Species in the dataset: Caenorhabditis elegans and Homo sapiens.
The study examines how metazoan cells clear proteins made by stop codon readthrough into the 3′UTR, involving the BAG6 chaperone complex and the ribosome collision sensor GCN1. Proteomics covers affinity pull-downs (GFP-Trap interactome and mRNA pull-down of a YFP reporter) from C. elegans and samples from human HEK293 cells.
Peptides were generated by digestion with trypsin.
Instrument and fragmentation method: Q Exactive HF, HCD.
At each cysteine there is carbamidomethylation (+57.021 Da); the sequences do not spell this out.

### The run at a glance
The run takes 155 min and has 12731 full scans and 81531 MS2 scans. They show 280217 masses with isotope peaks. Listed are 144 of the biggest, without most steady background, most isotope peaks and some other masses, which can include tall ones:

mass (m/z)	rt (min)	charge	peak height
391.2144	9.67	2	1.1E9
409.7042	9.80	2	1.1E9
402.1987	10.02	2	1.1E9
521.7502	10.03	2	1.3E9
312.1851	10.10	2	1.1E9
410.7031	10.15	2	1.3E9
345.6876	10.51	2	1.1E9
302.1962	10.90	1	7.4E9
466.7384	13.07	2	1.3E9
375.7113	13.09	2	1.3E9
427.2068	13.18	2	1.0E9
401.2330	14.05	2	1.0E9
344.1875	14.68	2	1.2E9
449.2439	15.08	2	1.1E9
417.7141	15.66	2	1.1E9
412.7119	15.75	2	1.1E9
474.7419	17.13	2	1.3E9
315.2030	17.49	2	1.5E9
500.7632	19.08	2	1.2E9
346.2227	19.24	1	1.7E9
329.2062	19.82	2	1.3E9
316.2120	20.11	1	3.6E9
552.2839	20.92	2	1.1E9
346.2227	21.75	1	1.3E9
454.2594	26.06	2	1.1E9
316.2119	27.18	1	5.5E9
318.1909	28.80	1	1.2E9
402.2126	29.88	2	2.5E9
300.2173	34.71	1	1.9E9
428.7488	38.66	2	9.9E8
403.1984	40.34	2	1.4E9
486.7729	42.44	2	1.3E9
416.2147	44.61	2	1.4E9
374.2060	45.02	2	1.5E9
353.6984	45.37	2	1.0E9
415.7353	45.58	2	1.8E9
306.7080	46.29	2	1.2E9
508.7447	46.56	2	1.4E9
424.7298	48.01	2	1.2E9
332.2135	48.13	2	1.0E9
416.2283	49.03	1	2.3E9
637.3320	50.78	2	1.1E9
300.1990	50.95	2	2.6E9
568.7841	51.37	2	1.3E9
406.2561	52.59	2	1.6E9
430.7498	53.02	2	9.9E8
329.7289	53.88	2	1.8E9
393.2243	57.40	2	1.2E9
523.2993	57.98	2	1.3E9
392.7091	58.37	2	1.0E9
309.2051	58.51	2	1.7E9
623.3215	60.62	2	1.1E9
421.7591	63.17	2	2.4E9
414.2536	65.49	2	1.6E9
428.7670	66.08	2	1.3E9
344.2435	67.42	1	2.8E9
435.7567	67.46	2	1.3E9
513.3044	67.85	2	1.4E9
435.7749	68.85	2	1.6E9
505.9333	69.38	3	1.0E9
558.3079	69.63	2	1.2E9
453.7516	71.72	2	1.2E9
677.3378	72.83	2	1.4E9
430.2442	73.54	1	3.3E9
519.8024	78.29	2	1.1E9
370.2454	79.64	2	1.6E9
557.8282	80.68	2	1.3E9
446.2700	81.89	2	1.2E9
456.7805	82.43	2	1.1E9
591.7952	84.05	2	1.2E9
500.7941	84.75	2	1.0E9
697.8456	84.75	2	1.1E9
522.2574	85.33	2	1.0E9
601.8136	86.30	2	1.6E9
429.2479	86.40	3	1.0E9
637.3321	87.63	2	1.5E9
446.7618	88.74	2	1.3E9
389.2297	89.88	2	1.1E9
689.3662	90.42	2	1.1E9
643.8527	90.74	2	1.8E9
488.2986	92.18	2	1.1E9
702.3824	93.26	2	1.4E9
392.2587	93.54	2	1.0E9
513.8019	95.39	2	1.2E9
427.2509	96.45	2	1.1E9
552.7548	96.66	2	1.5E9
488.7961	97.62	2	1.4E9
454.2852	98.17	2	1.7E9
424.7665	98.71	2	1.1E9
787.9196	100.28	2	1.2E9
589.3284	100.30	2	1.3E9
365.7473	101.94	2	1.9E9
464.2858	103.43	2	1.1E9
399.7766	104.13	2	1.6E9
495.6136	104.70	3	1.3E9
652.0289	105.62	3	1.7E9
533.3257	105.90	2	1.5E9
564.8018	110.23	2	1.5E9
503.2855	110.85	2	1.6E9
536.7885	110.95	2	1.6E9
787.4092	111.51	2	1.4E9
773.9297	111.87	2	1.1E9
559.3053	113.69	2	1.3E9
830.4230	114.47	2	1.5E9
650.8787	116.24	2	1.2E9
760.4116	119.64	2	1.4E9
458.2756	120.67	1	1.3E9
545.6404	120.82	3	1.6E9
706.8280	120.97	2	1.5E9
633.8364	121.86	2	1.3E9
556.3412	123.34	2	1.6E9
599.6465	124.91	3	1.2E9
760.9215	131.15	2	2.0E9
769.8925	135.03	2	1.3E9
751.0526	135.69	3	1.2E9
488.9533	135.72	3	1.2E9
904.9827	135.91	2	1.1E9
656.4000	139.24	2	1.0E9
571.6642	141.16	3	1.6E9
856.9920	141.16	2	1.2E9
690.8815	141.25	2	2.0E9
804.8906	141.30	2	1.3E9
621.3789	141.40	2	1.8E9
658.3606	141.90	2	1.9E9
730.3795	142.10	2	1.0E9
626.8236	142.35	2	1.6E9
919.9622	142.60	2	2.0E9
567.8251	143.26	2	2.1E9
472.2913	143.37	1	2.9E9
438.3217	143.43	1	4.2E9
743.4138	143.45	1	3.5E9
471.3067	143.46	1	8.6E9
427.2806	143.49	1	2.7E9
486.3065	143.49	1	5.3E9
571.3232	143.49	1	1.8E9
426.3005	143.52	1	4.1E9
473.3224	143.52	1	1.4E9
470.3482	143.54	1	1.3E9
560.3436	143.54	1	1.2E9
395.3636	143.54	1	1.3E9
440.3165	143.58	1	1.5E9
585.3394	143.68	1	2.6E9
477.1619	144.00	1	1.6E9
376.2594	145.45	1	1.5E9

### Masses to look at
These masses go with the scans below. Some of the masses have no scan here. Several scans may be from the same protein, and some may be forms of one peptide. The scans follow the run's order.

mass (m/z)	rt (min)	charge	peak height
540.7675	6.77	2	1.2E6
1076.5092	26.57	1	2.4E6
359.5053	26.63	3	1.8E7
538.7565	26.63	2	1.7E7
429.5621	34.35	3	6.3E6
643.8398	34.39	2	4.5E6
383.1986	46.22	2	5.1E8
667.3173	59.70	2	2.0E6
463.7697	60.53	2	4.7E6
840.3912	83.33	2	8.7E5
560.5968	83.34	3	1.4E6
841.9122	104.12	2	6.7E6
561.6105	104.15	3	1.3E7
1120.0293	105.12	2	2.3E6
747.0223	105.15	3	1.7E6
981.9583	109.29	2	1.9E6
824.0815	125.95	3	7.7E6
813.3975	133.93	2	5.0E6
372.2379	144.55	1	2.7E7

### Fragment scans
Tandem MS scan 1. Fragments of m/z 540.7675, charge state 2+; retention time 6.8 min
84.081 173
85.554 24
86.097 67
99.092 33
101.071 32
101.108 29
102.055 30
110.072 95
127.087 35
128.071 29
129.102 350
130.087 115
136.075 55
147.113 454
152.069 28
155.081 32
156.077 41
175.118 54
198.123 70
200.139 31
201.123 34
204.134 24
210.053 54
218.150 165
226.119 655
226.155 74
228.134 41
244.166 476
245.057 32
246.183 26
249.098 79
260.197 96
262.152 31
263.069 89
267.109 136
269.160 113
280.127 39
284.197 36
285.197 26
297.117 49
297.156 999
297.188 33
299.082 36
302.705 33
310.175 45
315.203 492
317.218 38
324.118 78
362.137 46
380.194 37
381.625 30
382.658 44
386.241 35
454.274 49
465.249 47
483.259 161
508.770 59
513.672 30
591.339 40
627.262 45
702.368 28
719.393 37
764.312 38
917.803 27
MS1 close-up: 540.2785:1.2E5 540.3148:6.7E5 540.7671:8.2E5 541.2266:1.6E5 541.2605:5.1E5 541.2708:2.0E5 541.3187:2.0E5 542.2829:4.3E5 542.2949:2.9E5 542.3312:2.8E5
Assignment: M[Oxidation]DVQHHVAK
Confidence in the match: near certain
Could also be: n/a
Source protein: T-complex protein 1 subunit epsilon (cct-5, P47209)
Labelled peaks: y1 at 147.113, y2 at 218.150, y3 at 317.218, y4 at 454.274, y5 at 591.339, y6 at 719.393, b2 at 263.069, b3 at 362.137, b5 at 627.262, b6 at 764.312, b6^2 at 382.658, y1-H2O at 129.102, y1-NH3 at 130.087, y2-H2O at 200.139, y2-NH3 at 201.123, y6-NH3 at 702.368, b2-H2O at 245.057, parent-CH4SO^2 at 508.770, imm(K-NH3) at 84.081, imm(Q) at 101.071, imm(K) at 101.108, imm(H) at 110.072

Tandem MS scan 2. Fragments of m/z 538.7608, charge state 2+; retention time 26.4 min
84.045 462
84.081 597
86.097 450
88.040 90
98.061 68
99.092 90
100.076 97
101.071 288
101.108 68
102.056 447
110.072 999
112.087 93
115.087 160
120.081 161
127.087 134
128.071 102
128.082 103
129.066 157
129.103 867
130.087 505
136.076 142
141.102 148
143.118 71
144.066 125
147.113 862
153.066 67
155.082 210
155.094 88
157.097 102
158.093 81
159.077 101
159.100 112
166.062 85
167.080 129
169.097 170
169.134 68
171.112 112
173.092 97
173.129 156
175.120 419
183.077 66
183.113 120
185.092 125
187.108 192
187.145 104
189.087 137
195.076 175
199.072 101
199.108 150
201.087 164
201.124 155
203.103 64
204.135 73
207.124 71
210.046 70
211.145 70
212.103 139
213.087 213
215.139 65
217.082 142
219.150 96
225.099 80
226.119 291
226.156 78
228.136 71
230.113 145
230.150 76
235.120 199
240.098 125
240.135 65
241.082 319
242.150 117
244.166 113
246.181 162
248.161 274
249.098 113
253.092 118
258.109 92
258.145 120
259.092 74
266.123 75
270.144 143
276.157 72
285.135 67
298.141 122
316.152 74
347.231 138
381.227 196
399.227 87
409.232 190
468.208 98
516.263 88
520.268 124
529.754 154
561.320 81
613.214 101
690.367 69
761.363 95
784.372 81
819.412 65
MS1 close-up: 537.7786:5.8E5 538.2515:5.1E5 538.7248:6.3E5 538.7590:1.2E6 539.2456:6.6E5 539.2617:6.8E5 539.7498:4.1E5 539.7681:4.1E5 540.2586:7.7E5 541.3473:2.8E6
Assignment: QEEEDVTVK
Confidence in the match: very likely
Could also be: n/a
Source protein: Serine/threonine-protein phosphatase 4 regulatory subunit 3-like central domain-containing protein (smk-1, H2KYN6)
Labelled peaks: y1 at 147.113, y2 at 246.181, y3 at 347.231, y5 at 561.320, y6 at 690.367, y7 at 819.412, b2 at 258.109, y1-H2O at 129.103, y1-NH3 at 130.087, y4-NH3^2 at 215.139, b2-H2O at 240.098, b2-NH3 at 241.082, b5-H2O at 613.214, a1 at 101.071, a2 at 230.113, parent-H2O^2 at 529.754, imm(E-H2O) at 84.045, imm(K-NH3) at 84.081, imm(D) at 88.040, imm(K) at 101.108, imm(E) at 102.056

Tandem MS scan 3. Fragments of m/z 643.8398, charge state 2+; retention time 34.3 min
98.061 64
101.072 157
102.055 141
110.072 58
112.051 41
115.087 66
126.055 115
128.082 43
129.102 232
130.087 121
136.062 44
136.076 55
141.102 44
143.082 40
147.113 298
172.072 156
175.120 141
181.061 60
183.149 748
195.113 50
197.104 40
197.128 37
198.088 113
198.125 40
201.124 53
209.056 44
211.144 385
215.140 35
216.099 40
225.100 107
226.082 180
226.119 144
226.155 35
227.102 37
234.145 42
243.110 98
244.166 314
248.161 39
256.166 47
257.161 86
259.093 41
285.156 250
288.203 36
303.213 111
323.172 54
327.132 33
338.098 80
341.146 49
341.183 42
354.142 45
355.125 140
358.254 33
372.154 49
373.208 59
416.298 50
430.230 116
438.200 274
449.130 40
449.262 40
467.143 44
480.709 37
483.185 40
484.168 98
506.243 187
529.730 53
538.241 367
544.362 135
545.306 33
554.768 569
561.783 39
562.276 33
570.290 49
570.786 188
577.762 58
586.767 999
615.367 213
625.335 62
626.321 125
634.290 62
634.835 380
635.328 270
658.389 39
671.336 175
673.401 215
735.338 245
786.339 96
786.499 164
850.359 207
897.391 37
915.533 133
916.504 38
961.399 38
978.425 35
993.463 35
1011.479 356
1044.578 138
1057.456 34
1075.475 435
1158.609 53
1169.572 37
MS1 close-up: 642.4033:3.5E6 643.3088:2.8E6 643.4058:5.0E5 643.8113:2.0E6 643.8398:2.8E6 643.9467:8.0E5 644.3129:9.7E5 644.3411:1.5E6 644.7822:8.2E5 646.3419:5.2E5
Assignment: QNEELEQIRK
Confidence in the match: near certain
Could also be: n/a
Source protein: Troponin T (mup-2, Q27371)
Labelled peaks: y1 at 147.113, y2 at 303.213, y3 at 416.298, y4 at 544.362, y5 at 673.401, y7 at 915.533, y8 at 1044.578, y9 at 1158.609, b2 at 243.110, b3 at 372.154, b9^2 at 570.786, y1-H2O at 129.102, y1-NH3 at 130.087, y7-H2O^2 at 449.262, b2-H2O at 225.100, b2-NH3 at 226.082, b3-H2O at 354.142, b3-NH3 at 355.125, b4-H2O at 483.185, b4-NH3 at 484.168, b9-H2O^2 at 561.783, b9-NH3^2 at 562.276, a1 at 101.072, parent-H2O^2 at 634.835, parent-NH3^2 at 635.328, imm(E) at 102.055

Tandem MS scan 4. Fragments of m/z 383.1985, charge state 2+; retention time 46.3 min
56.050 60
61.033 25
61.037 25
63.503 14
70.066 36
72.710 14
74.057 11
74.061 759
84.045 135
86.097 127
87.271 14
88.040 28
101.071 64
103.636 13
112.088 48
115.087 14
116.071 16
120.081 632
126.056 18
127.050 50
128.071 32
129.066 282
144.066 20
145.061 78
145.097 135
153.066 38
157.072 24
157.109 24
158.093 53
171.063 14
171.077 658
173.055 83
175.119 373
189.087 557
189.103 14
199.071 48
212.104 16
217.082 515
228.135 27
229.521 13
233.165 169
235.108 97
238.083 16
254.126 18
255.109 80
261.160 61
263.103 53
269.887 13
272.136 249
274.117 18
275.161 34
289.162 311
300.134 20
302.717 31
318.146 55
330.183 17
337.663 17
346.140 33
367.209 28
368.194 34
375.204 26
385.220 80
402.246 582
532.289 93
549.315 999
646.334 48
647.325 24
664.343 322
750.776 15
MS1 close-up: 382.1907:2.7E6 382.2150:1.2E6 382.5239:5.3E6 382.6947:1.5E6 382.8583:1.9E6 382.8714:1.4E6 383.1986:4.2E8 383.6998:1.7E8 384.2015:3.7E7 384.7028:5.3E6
Assignment: not identified

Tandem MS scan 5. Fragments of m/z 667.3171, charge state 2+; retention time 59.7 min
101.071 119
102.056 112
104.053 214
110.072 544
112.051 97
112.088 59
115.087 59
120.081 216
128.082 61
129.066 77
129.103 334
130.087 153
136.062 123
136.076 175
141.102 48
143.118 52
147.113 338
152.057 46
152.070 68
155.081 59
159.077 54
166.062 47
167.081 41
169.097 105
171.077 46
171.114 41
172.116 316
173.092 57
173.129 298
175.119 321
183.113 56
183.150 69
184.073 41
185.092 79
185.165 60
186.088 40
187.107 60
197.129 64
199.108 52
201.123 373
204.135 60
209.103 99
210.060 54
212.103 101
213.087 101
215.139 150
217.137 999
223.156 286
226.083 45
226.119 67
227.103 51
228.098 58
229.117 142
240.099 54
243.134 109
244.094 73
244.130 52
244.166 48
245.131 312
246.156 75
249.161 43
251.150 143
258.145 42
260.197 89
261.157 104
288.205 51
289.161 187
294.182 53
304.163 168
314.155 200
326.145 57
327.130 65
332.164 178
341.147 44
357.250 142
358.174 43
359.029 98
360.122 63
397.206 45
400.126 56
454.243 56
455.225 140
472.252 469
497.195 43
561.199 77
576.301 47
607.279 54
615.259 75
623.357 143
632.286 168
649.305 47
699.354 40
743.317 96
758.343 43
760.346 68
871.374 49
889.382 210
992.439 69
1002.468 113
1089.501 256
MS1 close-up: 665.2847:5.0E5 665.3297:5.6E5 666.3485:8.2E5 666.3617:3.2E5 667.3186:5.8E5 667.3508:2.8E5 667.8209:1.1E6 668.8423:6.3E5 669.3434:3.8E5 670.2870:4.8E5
Assignment: MLSIEQCPNNK
Confidence in the match: near certain
Could also be: n/a
Source protein: T-complex protein 1 subunit epsilon (cct-5, P47209)
Labelled peaks: y1 at 147.113, y2 at 261.157, y4 at 472.252, y5 at 632.286, y6 at 760.346, y7 at 889.382, y8 at 1002.468, y9 at 1089.501, b2 at 245.131, b3 at 332.164, y1-H2O at 129.103, y1-NH3 at 130.087, y2-NH3 at 244.130, y3-NH3 at 358.174, y4-H2O at 454.243, y4-NH3 at 455.225, y5-NH3 at 615.259, y6-NH3 at 743.317, y7-H2O at 871.374, b3-H2O at 314.155, a2 at 217.137, internal PNN at 326.145, imm(Q) at 101.071, imm(E) at 102.056, imm(M) at 104.053

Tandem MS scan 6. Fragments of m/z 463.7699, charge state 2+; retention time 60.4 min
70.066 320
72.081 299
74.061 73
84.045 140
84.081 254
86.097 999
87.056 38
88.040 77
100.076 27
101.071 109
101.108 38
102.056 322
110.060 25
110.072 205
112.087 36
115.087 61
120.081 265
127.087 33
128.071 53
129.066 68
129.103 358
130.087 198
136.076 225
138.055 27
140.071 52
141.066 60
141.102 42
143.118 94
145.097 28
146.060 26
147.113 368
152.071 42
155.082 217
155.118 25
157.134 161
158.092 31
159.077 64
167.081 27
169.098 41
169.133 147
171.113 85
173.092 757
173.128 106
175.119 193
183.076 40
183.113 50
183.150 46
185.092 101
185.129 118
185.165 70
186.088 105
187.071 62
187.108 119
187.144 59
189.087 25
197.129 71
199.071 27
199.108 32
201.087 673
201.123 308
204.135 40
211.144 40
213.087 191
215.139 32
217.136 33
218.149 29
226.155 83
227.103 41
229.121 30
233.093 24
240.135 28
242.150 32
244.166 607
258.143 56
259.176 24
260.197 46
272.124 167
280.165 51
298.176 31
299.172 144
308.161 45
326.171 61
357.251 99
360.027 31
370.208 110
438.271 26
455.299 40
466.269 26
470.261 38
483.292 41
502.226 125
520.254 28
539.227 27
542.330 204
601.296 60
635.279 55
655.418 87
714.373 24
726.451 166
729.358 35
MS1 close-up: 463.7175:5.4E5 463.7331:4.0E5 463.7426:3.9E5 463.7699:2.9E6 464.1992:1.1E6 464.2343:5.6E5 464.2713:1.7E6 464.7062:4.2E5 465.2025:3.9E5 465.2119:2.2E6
Assignment: AEALGQLPK
Confidence in the match: near certain
Could also be: n/a
Source protein: Prefoldin subunit 2 (pfd-2, Q9N5M2)
Labelled peaks: y1 at 147.113, y2 at 244.166, y3 at 357.251, y5 at 542.330, y6 at 655.418, y7 at 726.451, b2 at 201.087, b3 at 272.124, y1-H2O at 129.103, y1-NH3 at 130.087, y2-H2O at 226.155, b2-H2O at 183.076, a2 at 173.092, internal ALG at 242.150, internal LGQ at 299.172, internal ALGQ at 370.208, imm(P) at 70.066, imm(E-H2O) at 84.045, imm(K-NH3) at 84.081, imm(L/I) at 86.097, imm(Q) at 101.071, imm(K) at 101.108, imm(E) at 102.056

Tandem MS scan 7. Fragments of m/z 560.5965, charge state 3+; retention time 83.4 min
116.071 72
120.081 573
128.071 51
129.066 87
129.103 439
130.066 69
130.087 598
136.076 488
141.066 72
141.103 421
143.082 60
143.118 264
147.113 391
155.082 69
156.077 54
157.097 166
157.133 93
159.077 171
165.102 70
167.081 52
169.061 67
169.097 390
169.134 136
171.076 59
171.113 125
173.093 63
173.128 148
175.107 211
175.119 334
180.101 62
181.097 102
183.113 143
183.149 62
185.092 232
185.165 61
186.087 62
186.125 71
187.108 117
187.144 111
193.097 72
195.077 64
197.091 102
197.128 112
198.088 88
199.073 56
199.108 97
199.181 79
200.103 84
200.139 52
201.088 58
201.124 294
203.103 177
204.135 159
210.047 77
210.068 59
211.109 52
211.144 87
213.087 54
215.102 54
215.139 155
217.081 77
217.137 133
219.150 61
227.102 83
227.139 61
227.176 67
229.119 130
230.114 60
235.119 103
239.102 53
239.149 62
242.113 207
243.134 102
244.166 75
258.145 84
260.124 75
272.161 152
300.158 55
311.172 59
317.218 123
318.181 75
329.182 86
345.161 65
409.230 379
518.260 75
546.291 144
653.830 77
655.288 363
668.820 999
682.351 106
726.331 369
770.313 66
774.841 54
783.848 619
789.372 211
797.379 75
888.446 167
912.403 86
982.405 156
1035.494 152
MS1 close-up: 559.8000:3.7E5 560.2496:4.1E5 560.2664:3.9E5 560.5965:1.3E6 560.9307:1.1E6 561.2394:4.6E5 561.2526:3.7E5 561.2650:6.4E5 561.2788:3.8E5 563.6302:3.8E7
Assignment: IDDVRVPDDERMGY
Confidence in the match: near certain
Could also be: n/a
Source protein: T-complex protein 1 subunit epsilon (cct-5, P47209)
Labelled peaks: y2 at 239.102, y5 at 655.288, y6 at 770.313, y8 at 982.405, y11^2 at 668.820, y12^2 at 726.331, y13^2 at 783.848, b2 at 229.119, b5^2 at 300.158, y13-H2O^2 at 774.841, b2-H2O at 211.109, a2 at 201.124, imm(Y) at 136.076
Another precursor seems to contribute: TTGITGLFVNEHPHR [z=3] - y1 at 175.119, b2 at 203.103, b3 at 260.124, y3 at 409.230, y4 at 546.291, y6 at 789.372, y7 at 888.446

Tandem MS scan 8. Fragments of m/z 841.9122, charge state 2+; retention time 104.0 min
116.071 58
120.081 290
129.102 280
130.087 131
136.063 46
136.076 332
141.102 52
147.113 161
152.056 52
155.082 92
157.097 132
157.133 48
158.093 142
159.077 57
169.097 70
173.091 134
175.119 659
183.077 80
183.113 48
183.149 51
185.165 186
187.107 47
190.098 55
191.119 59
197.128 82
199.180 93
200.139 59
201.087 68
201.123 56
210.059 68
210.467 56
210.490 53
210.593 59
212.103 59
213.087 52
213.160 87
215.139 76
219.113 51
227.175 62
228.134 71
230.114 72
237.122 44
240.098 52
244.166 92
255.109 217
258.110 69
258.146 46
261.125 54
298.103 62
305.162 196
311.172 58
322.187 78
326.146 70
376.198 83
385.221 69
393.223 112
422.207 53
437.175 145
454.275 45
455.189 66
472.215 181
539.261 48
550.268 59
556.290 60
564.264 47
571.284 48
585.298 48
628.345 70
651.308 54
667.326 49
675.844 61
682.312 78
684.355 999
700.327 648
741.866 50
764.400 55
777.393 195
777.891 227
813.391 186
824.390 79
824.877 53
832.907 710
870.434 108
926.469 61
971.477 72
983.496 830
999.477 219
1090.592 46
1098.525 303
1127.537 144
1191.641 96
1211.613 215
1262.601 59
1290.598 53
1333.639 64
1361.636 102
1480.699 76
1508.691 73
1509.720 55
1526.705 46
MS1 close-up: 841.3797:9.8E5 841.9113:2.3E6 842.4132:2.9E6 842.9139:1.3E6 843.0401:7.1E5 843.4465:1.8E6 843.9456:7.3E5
Assignment: EADRIDGIEQYAFR
Confidence in the match: near certain
Could also be: n/a
Source protein: T-complex protein 1 subunit epsilon (cct-5, P47209)
Labelled peaks: y1 at 175.119, y2 at 322.187, y3 at 393.223, y4 at 556.290, y5 at 684.355, y6 at 813.391, y7 at 926.469, y8 at 983.496, y9 at 1098.525, y10 at 1211.613, y12^2 at 741.866, y13^2 at 777.393, b2 at 201.087, b4 at 472.215, b5 at 585.298, b6 at 700.327, b8 at 870.434, b9 at 999.477, b10 at 1127.537, b10^2 at 564.264, b11 at 1290.598, b12 at 1361.636, b13 at 1508.691, y1-NH3 at 158.093, y2-NH3 at 305.162, y3-NH3 at 376.198, y4-NH3 at 539.261, y5-NH3 at 667.326, y11-NH3^2 at 675.844, b2-H2O at 183.077, b3-H2O at 298.103, b4-NH3 at 455.189, b6-H2O at 682.312, a2 at 173.091, a9 at 971.477, a11 at 1262.601, a12 at 1333.639, parent-H2O^2 at 832.907, internal AF-CO at 191.119, internal AF at 219.113, internal EQ-CO at 230.114, internal EQ-H2O at 240.098, internal EQ at 258.110, internal DRI at 385.221, imm(F) at 120.081, imm(Y) at 136.076, y13^2 isotope at 777.891

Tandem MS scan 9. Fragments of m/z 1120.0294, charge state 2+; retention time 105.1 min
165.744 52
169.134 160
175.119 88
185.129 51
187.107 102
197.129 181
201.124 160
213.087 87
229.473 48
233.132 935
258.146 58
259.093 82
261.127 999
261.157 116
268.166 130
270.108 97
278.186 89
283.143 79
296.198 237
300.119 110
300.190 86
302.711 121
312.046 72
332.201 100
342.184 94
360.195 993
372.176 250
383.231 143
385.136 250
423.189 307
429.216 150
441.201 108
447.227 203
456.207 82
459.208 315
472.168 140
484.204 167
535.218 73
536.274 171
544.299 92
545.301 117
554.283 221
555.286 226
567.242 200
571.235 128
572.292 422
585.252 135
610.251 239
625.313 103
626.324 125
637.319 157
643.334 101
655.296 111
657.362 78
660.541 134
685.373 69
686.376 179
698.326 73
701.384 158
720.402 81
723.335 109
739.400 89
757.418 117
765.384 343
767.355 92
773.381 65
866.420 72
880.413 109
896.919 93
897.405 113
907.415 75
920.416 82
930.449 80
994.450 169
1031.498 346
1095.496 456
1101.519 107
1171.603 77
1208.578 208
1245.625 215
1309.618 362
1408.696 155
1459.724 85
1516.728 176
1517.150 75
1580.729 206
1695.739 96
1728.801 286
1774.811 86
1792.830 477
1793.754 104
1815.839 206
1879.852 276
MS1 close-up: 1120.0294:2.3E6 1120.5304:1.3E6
Assignment: M[Oxidation]LVSPDGDVTITNDGATIM[Oxidation]EK
Confidence in the match: near certain
Could also be: n/a
Source protein: T-complex protein 1 subunit epsilon (cct-5, P47209)
Labelled peaks: y3 at 423.189, y4 at 536.274, y5 at 637.319, y7 at 765.384, y8 at 880.413, y9 at 994.450, y10 at 1095.496, y11 at 1208.578, y12 at 1309.618, y13 at 1408.696, y15 at 1580.729, y17 at 1792.830, y17^2 at 896.919, y18 at 1879.852, b2 at 261.127, b3 at 360.195, b4 at 447.227, y2-H2O at 258.146, y7-CH4SO at 701.384, y9-CH4SO at 930.449, y10-CH4SO at 1031.498, y12-CH4SO at 1245.625, y14-CH4SO at 1459.724, y17-H2O at 1774.811, b2-CH4SO at 197.129, b3-CH4SO at 296.198, b3-H2O at 342.184, b4-CH4SO at 383.231, b4-H2O at 429.216, b7-H2O at 698.326, b8-CH4SO at 767.355, b9-CH4SO at 866.420, a2 at 233.132, a3 at 332.201, internal VS at 187.107, internal VT at 201.124, internal PD at 213.087, internal PDG at 270.108, internal SPD at 300.119, internal LVS at 300.190, internal PDGD at 385.136, internal PDGDV at 484.204, internal PDGDVT at 585.252

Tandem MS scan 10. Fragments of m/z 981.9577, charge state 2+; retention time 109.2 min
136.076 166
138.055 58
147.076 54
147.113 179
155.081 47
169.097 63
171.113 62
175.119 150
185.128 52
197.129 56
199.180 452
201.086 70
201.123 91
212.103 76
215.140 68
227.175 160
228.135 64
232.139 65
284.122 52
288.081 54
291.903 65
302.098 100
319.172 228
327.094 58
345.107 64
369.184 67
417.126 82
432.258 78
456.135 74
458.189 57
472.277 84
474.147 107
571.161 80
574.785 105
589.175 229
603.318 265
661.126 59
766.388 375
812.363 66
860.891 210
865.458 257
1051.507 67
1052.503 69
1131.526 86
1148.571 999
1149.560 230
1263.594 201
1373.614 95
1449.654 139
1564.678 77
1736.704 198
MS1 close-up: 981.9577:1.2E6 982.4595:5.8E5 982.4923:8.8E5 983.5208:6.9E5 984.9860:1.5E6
Assignment: no peptide assigned

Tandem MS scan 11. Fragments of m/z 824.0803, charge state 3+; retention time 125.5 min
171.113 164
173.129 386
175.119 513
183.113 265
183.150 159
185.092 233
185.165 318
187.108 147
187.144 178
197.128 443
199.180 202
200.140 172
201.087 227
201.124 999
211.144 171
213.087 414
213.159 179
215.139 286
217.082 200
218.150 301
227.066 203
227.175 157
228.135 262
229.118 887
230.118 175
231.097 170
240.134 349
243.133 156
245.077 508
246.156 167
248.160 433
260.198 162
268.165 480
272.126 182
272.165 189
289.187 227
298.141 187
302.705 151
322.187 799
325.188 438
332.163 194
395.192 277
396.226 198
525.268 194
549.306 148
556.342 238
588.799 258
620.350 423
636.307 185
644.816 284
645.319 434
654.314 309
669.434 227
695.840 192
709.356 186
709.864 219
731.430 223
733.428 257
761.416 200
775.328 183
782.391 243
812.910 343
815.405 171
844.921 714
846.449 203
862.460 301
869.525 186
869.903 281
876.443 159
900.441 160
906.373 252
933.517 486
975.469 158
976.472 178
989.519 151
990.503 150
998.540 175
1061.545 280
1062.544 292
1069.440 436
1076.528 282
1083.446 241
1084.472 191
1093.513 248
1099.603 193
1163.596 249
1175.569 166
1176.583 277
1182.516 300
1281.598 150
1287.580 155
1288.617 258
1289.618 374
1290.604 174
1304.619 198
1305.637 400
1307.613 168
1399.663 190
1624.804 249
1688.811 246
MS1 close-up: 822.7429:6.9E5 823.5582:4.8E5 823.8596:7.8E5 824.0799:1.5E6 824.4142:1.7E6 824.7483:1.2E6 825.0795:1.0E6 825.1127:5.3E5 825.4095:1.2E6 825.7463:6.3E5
Assignment: APVQEEKPPAEMTEAEIAM[Oxidation]LAAK
Confidence in the match: near certain
Could also be: n/a
Source protein: Troponin T (mup-2, Q27371)
Labelled peaks: y2 at 218.150, y3 at 289.187, y5 at 549.306, y6 at 620.350, y7 at 733.428, y8 at 862.460, y9 at 933.517, y10 at 1062.544, y11 at 1163.596, y16 at 1688.811, y16^2 at 844.921, b3 at 268.165, b4 at 396.226, b5 at 525.268, b6 at 654.314, b7 at 782.391, b11 at 1176.583, b11^2 at 588.799, b12 at 1307.613, y2-H2O at 200.140, y2-NH3 at 201.124, y3-NH3 at 272.165, y6-CH4SO at 556.342, y11-CH4SO at 1099.603, y16-CH4SO^2 at 812.910, y17-NH3^2 at 900.441, y20-NH3^2 at 1093.513, b6-H2O at 636.307, b12-H2O at 1289.618, b12-NH3 at 1290.604, b12-H2O^2 at 645.319, b13-H2O^2 at 695.840, internal PAE at 298.141, internal PVQ at 325.188, internal IAM[Oxidation] at 332.163, internal PPAE at 395.192

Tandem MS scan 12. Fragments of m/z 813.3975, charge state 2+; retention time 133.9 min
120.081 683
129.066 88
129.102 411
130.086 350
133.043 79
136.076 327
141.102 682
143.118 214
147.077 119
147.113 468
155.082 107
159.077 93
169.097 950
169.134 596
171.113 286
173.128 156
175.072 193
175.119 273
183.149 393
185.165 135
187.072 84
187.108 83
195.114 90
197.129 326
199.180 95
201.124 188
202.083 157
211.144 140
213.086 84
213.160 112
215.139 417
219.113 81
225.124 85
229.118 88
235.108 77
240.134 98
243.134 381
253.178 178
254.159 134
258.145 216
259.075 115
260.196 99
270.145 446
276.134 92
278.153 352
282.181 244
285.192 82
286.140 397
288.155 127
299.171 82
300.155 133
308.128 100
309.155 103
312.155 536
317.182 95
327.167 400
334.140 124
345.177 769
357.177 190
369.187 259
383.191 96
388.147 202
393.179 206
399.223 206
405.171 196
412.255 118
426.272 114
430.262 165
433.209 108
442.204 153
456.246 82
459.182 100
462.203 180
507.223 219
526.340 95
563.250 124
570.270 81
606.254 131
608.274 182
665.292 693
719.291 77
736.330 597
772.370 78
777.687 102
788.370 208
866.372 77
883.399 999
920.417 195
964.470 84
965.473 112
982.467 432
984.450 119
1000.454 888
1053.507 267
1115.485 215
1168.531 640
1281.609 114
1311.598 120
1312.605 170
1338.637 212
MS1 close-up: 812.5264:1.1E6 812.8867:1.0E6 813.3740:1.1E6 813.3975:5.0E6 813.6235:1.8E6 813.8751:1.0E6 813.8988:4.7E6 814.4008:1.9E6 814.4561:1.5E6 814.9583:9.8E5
Assignment: SSLGIDAVFAGTNDMK
Confidence in the match: near certain
Could also be: n/a
Source protein: T-complex protein 1 subunit epsilon (cct-5, P47209)
Labelled peaks: y1 at 147.113, y2 at 278.153, y3 at 393.179, y4 at 507.223, y5 at 608.274, y6 at 665.292, y7 at 736.330, y8 at 883.399, y8^2 at 442.204, y9 at 982.467, y10 at 1053.507, y11 at 1168.531, y12 at 1281.609, y13 at 1338.637, b2 at 175.072, b3 at 288.155, b4 at 345.177, y1-H2O at 129.102, y1-NH3 at 130.086, y8-NH3 at 866.372, b3-H2O at 270.145, b4-H2O at 327.167, a2 at 147.077, a4 at 317.182, internal SLG-H2O at 240.134, internal SLG at 258.145, internal FAG at 276.134, internal GID at 286.140, internal IDA at 300.155, internal GIDA at 357.177, internal GTND at 388.147, internal LGID at 399.223, internal DAVF at 433.209, imm(F) at 120.081

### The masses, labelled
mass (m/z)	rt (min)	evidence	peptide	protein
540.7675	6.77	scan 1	M[Oxidation]DVQHHVAK	cct-5
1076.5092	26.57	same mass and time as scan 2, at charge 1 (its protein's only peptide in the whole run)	QEEEDVTVK	smk-1 (rests on one peptide)
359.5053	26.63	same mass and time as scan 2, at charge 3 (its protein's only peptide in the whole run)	QEEEDVTVK	smk-1 (rests on one peptide)
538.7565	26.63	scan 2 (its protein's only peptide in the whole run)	QEEEDVTVK	smk-1 (rests on one peptide)
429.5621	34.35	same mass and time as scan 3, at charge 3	QNEELEQIRK	mup-2
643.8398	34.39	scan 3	QNEELEQIRK	mup-2
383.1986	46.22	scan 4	unlabelled	-
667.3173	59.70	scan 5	MLSIEQCPNNK	cct-5
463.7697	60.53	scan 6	AEALGQLPK	pfd-2
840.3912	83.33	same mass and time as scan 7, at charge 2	IDDVRVPDDERMGY	cct-5
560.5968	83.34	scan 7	IDDVRVPDDERMGY	cct-5
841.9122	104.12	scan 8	EADRIDGIEQYAFR	cct-5
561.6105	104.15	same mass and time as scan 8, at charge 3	EADRIDGIEQYAFR	cct-5
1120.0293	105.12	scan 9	M[Oxidation]LVSPDGDVTITNDGATIM[Oxidation]EK	cct-5
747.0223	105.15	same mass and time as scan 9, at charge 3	M[Oxidation]LVSPDGDVTITNDGATIM[Oxidation]EK	cct-5
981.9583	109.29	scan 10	unlabelled	-
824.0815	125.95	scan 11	APVQEEKPPAEMTEAEIAM[Oxidation]LAAK	mup-2
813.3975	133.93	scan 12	SSLGIDAVFAGTNDMK	cct-5
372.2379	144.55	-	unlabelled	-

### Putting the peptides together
- Scans 1, 5, 7, 8, 9 and 12: 6 peptides of T-complex protein 1 subunit epsilon (cct-5, P47209). These scans cover residues 61-90, 370-380, 435-448, 486-501 and 529-542 of its 542 residues.
- Scans 3 and 11: 2 peptides of Troponin T (mup-2, Q27371). These scans cover residues 49-71 and 346-355 of its 405 residues.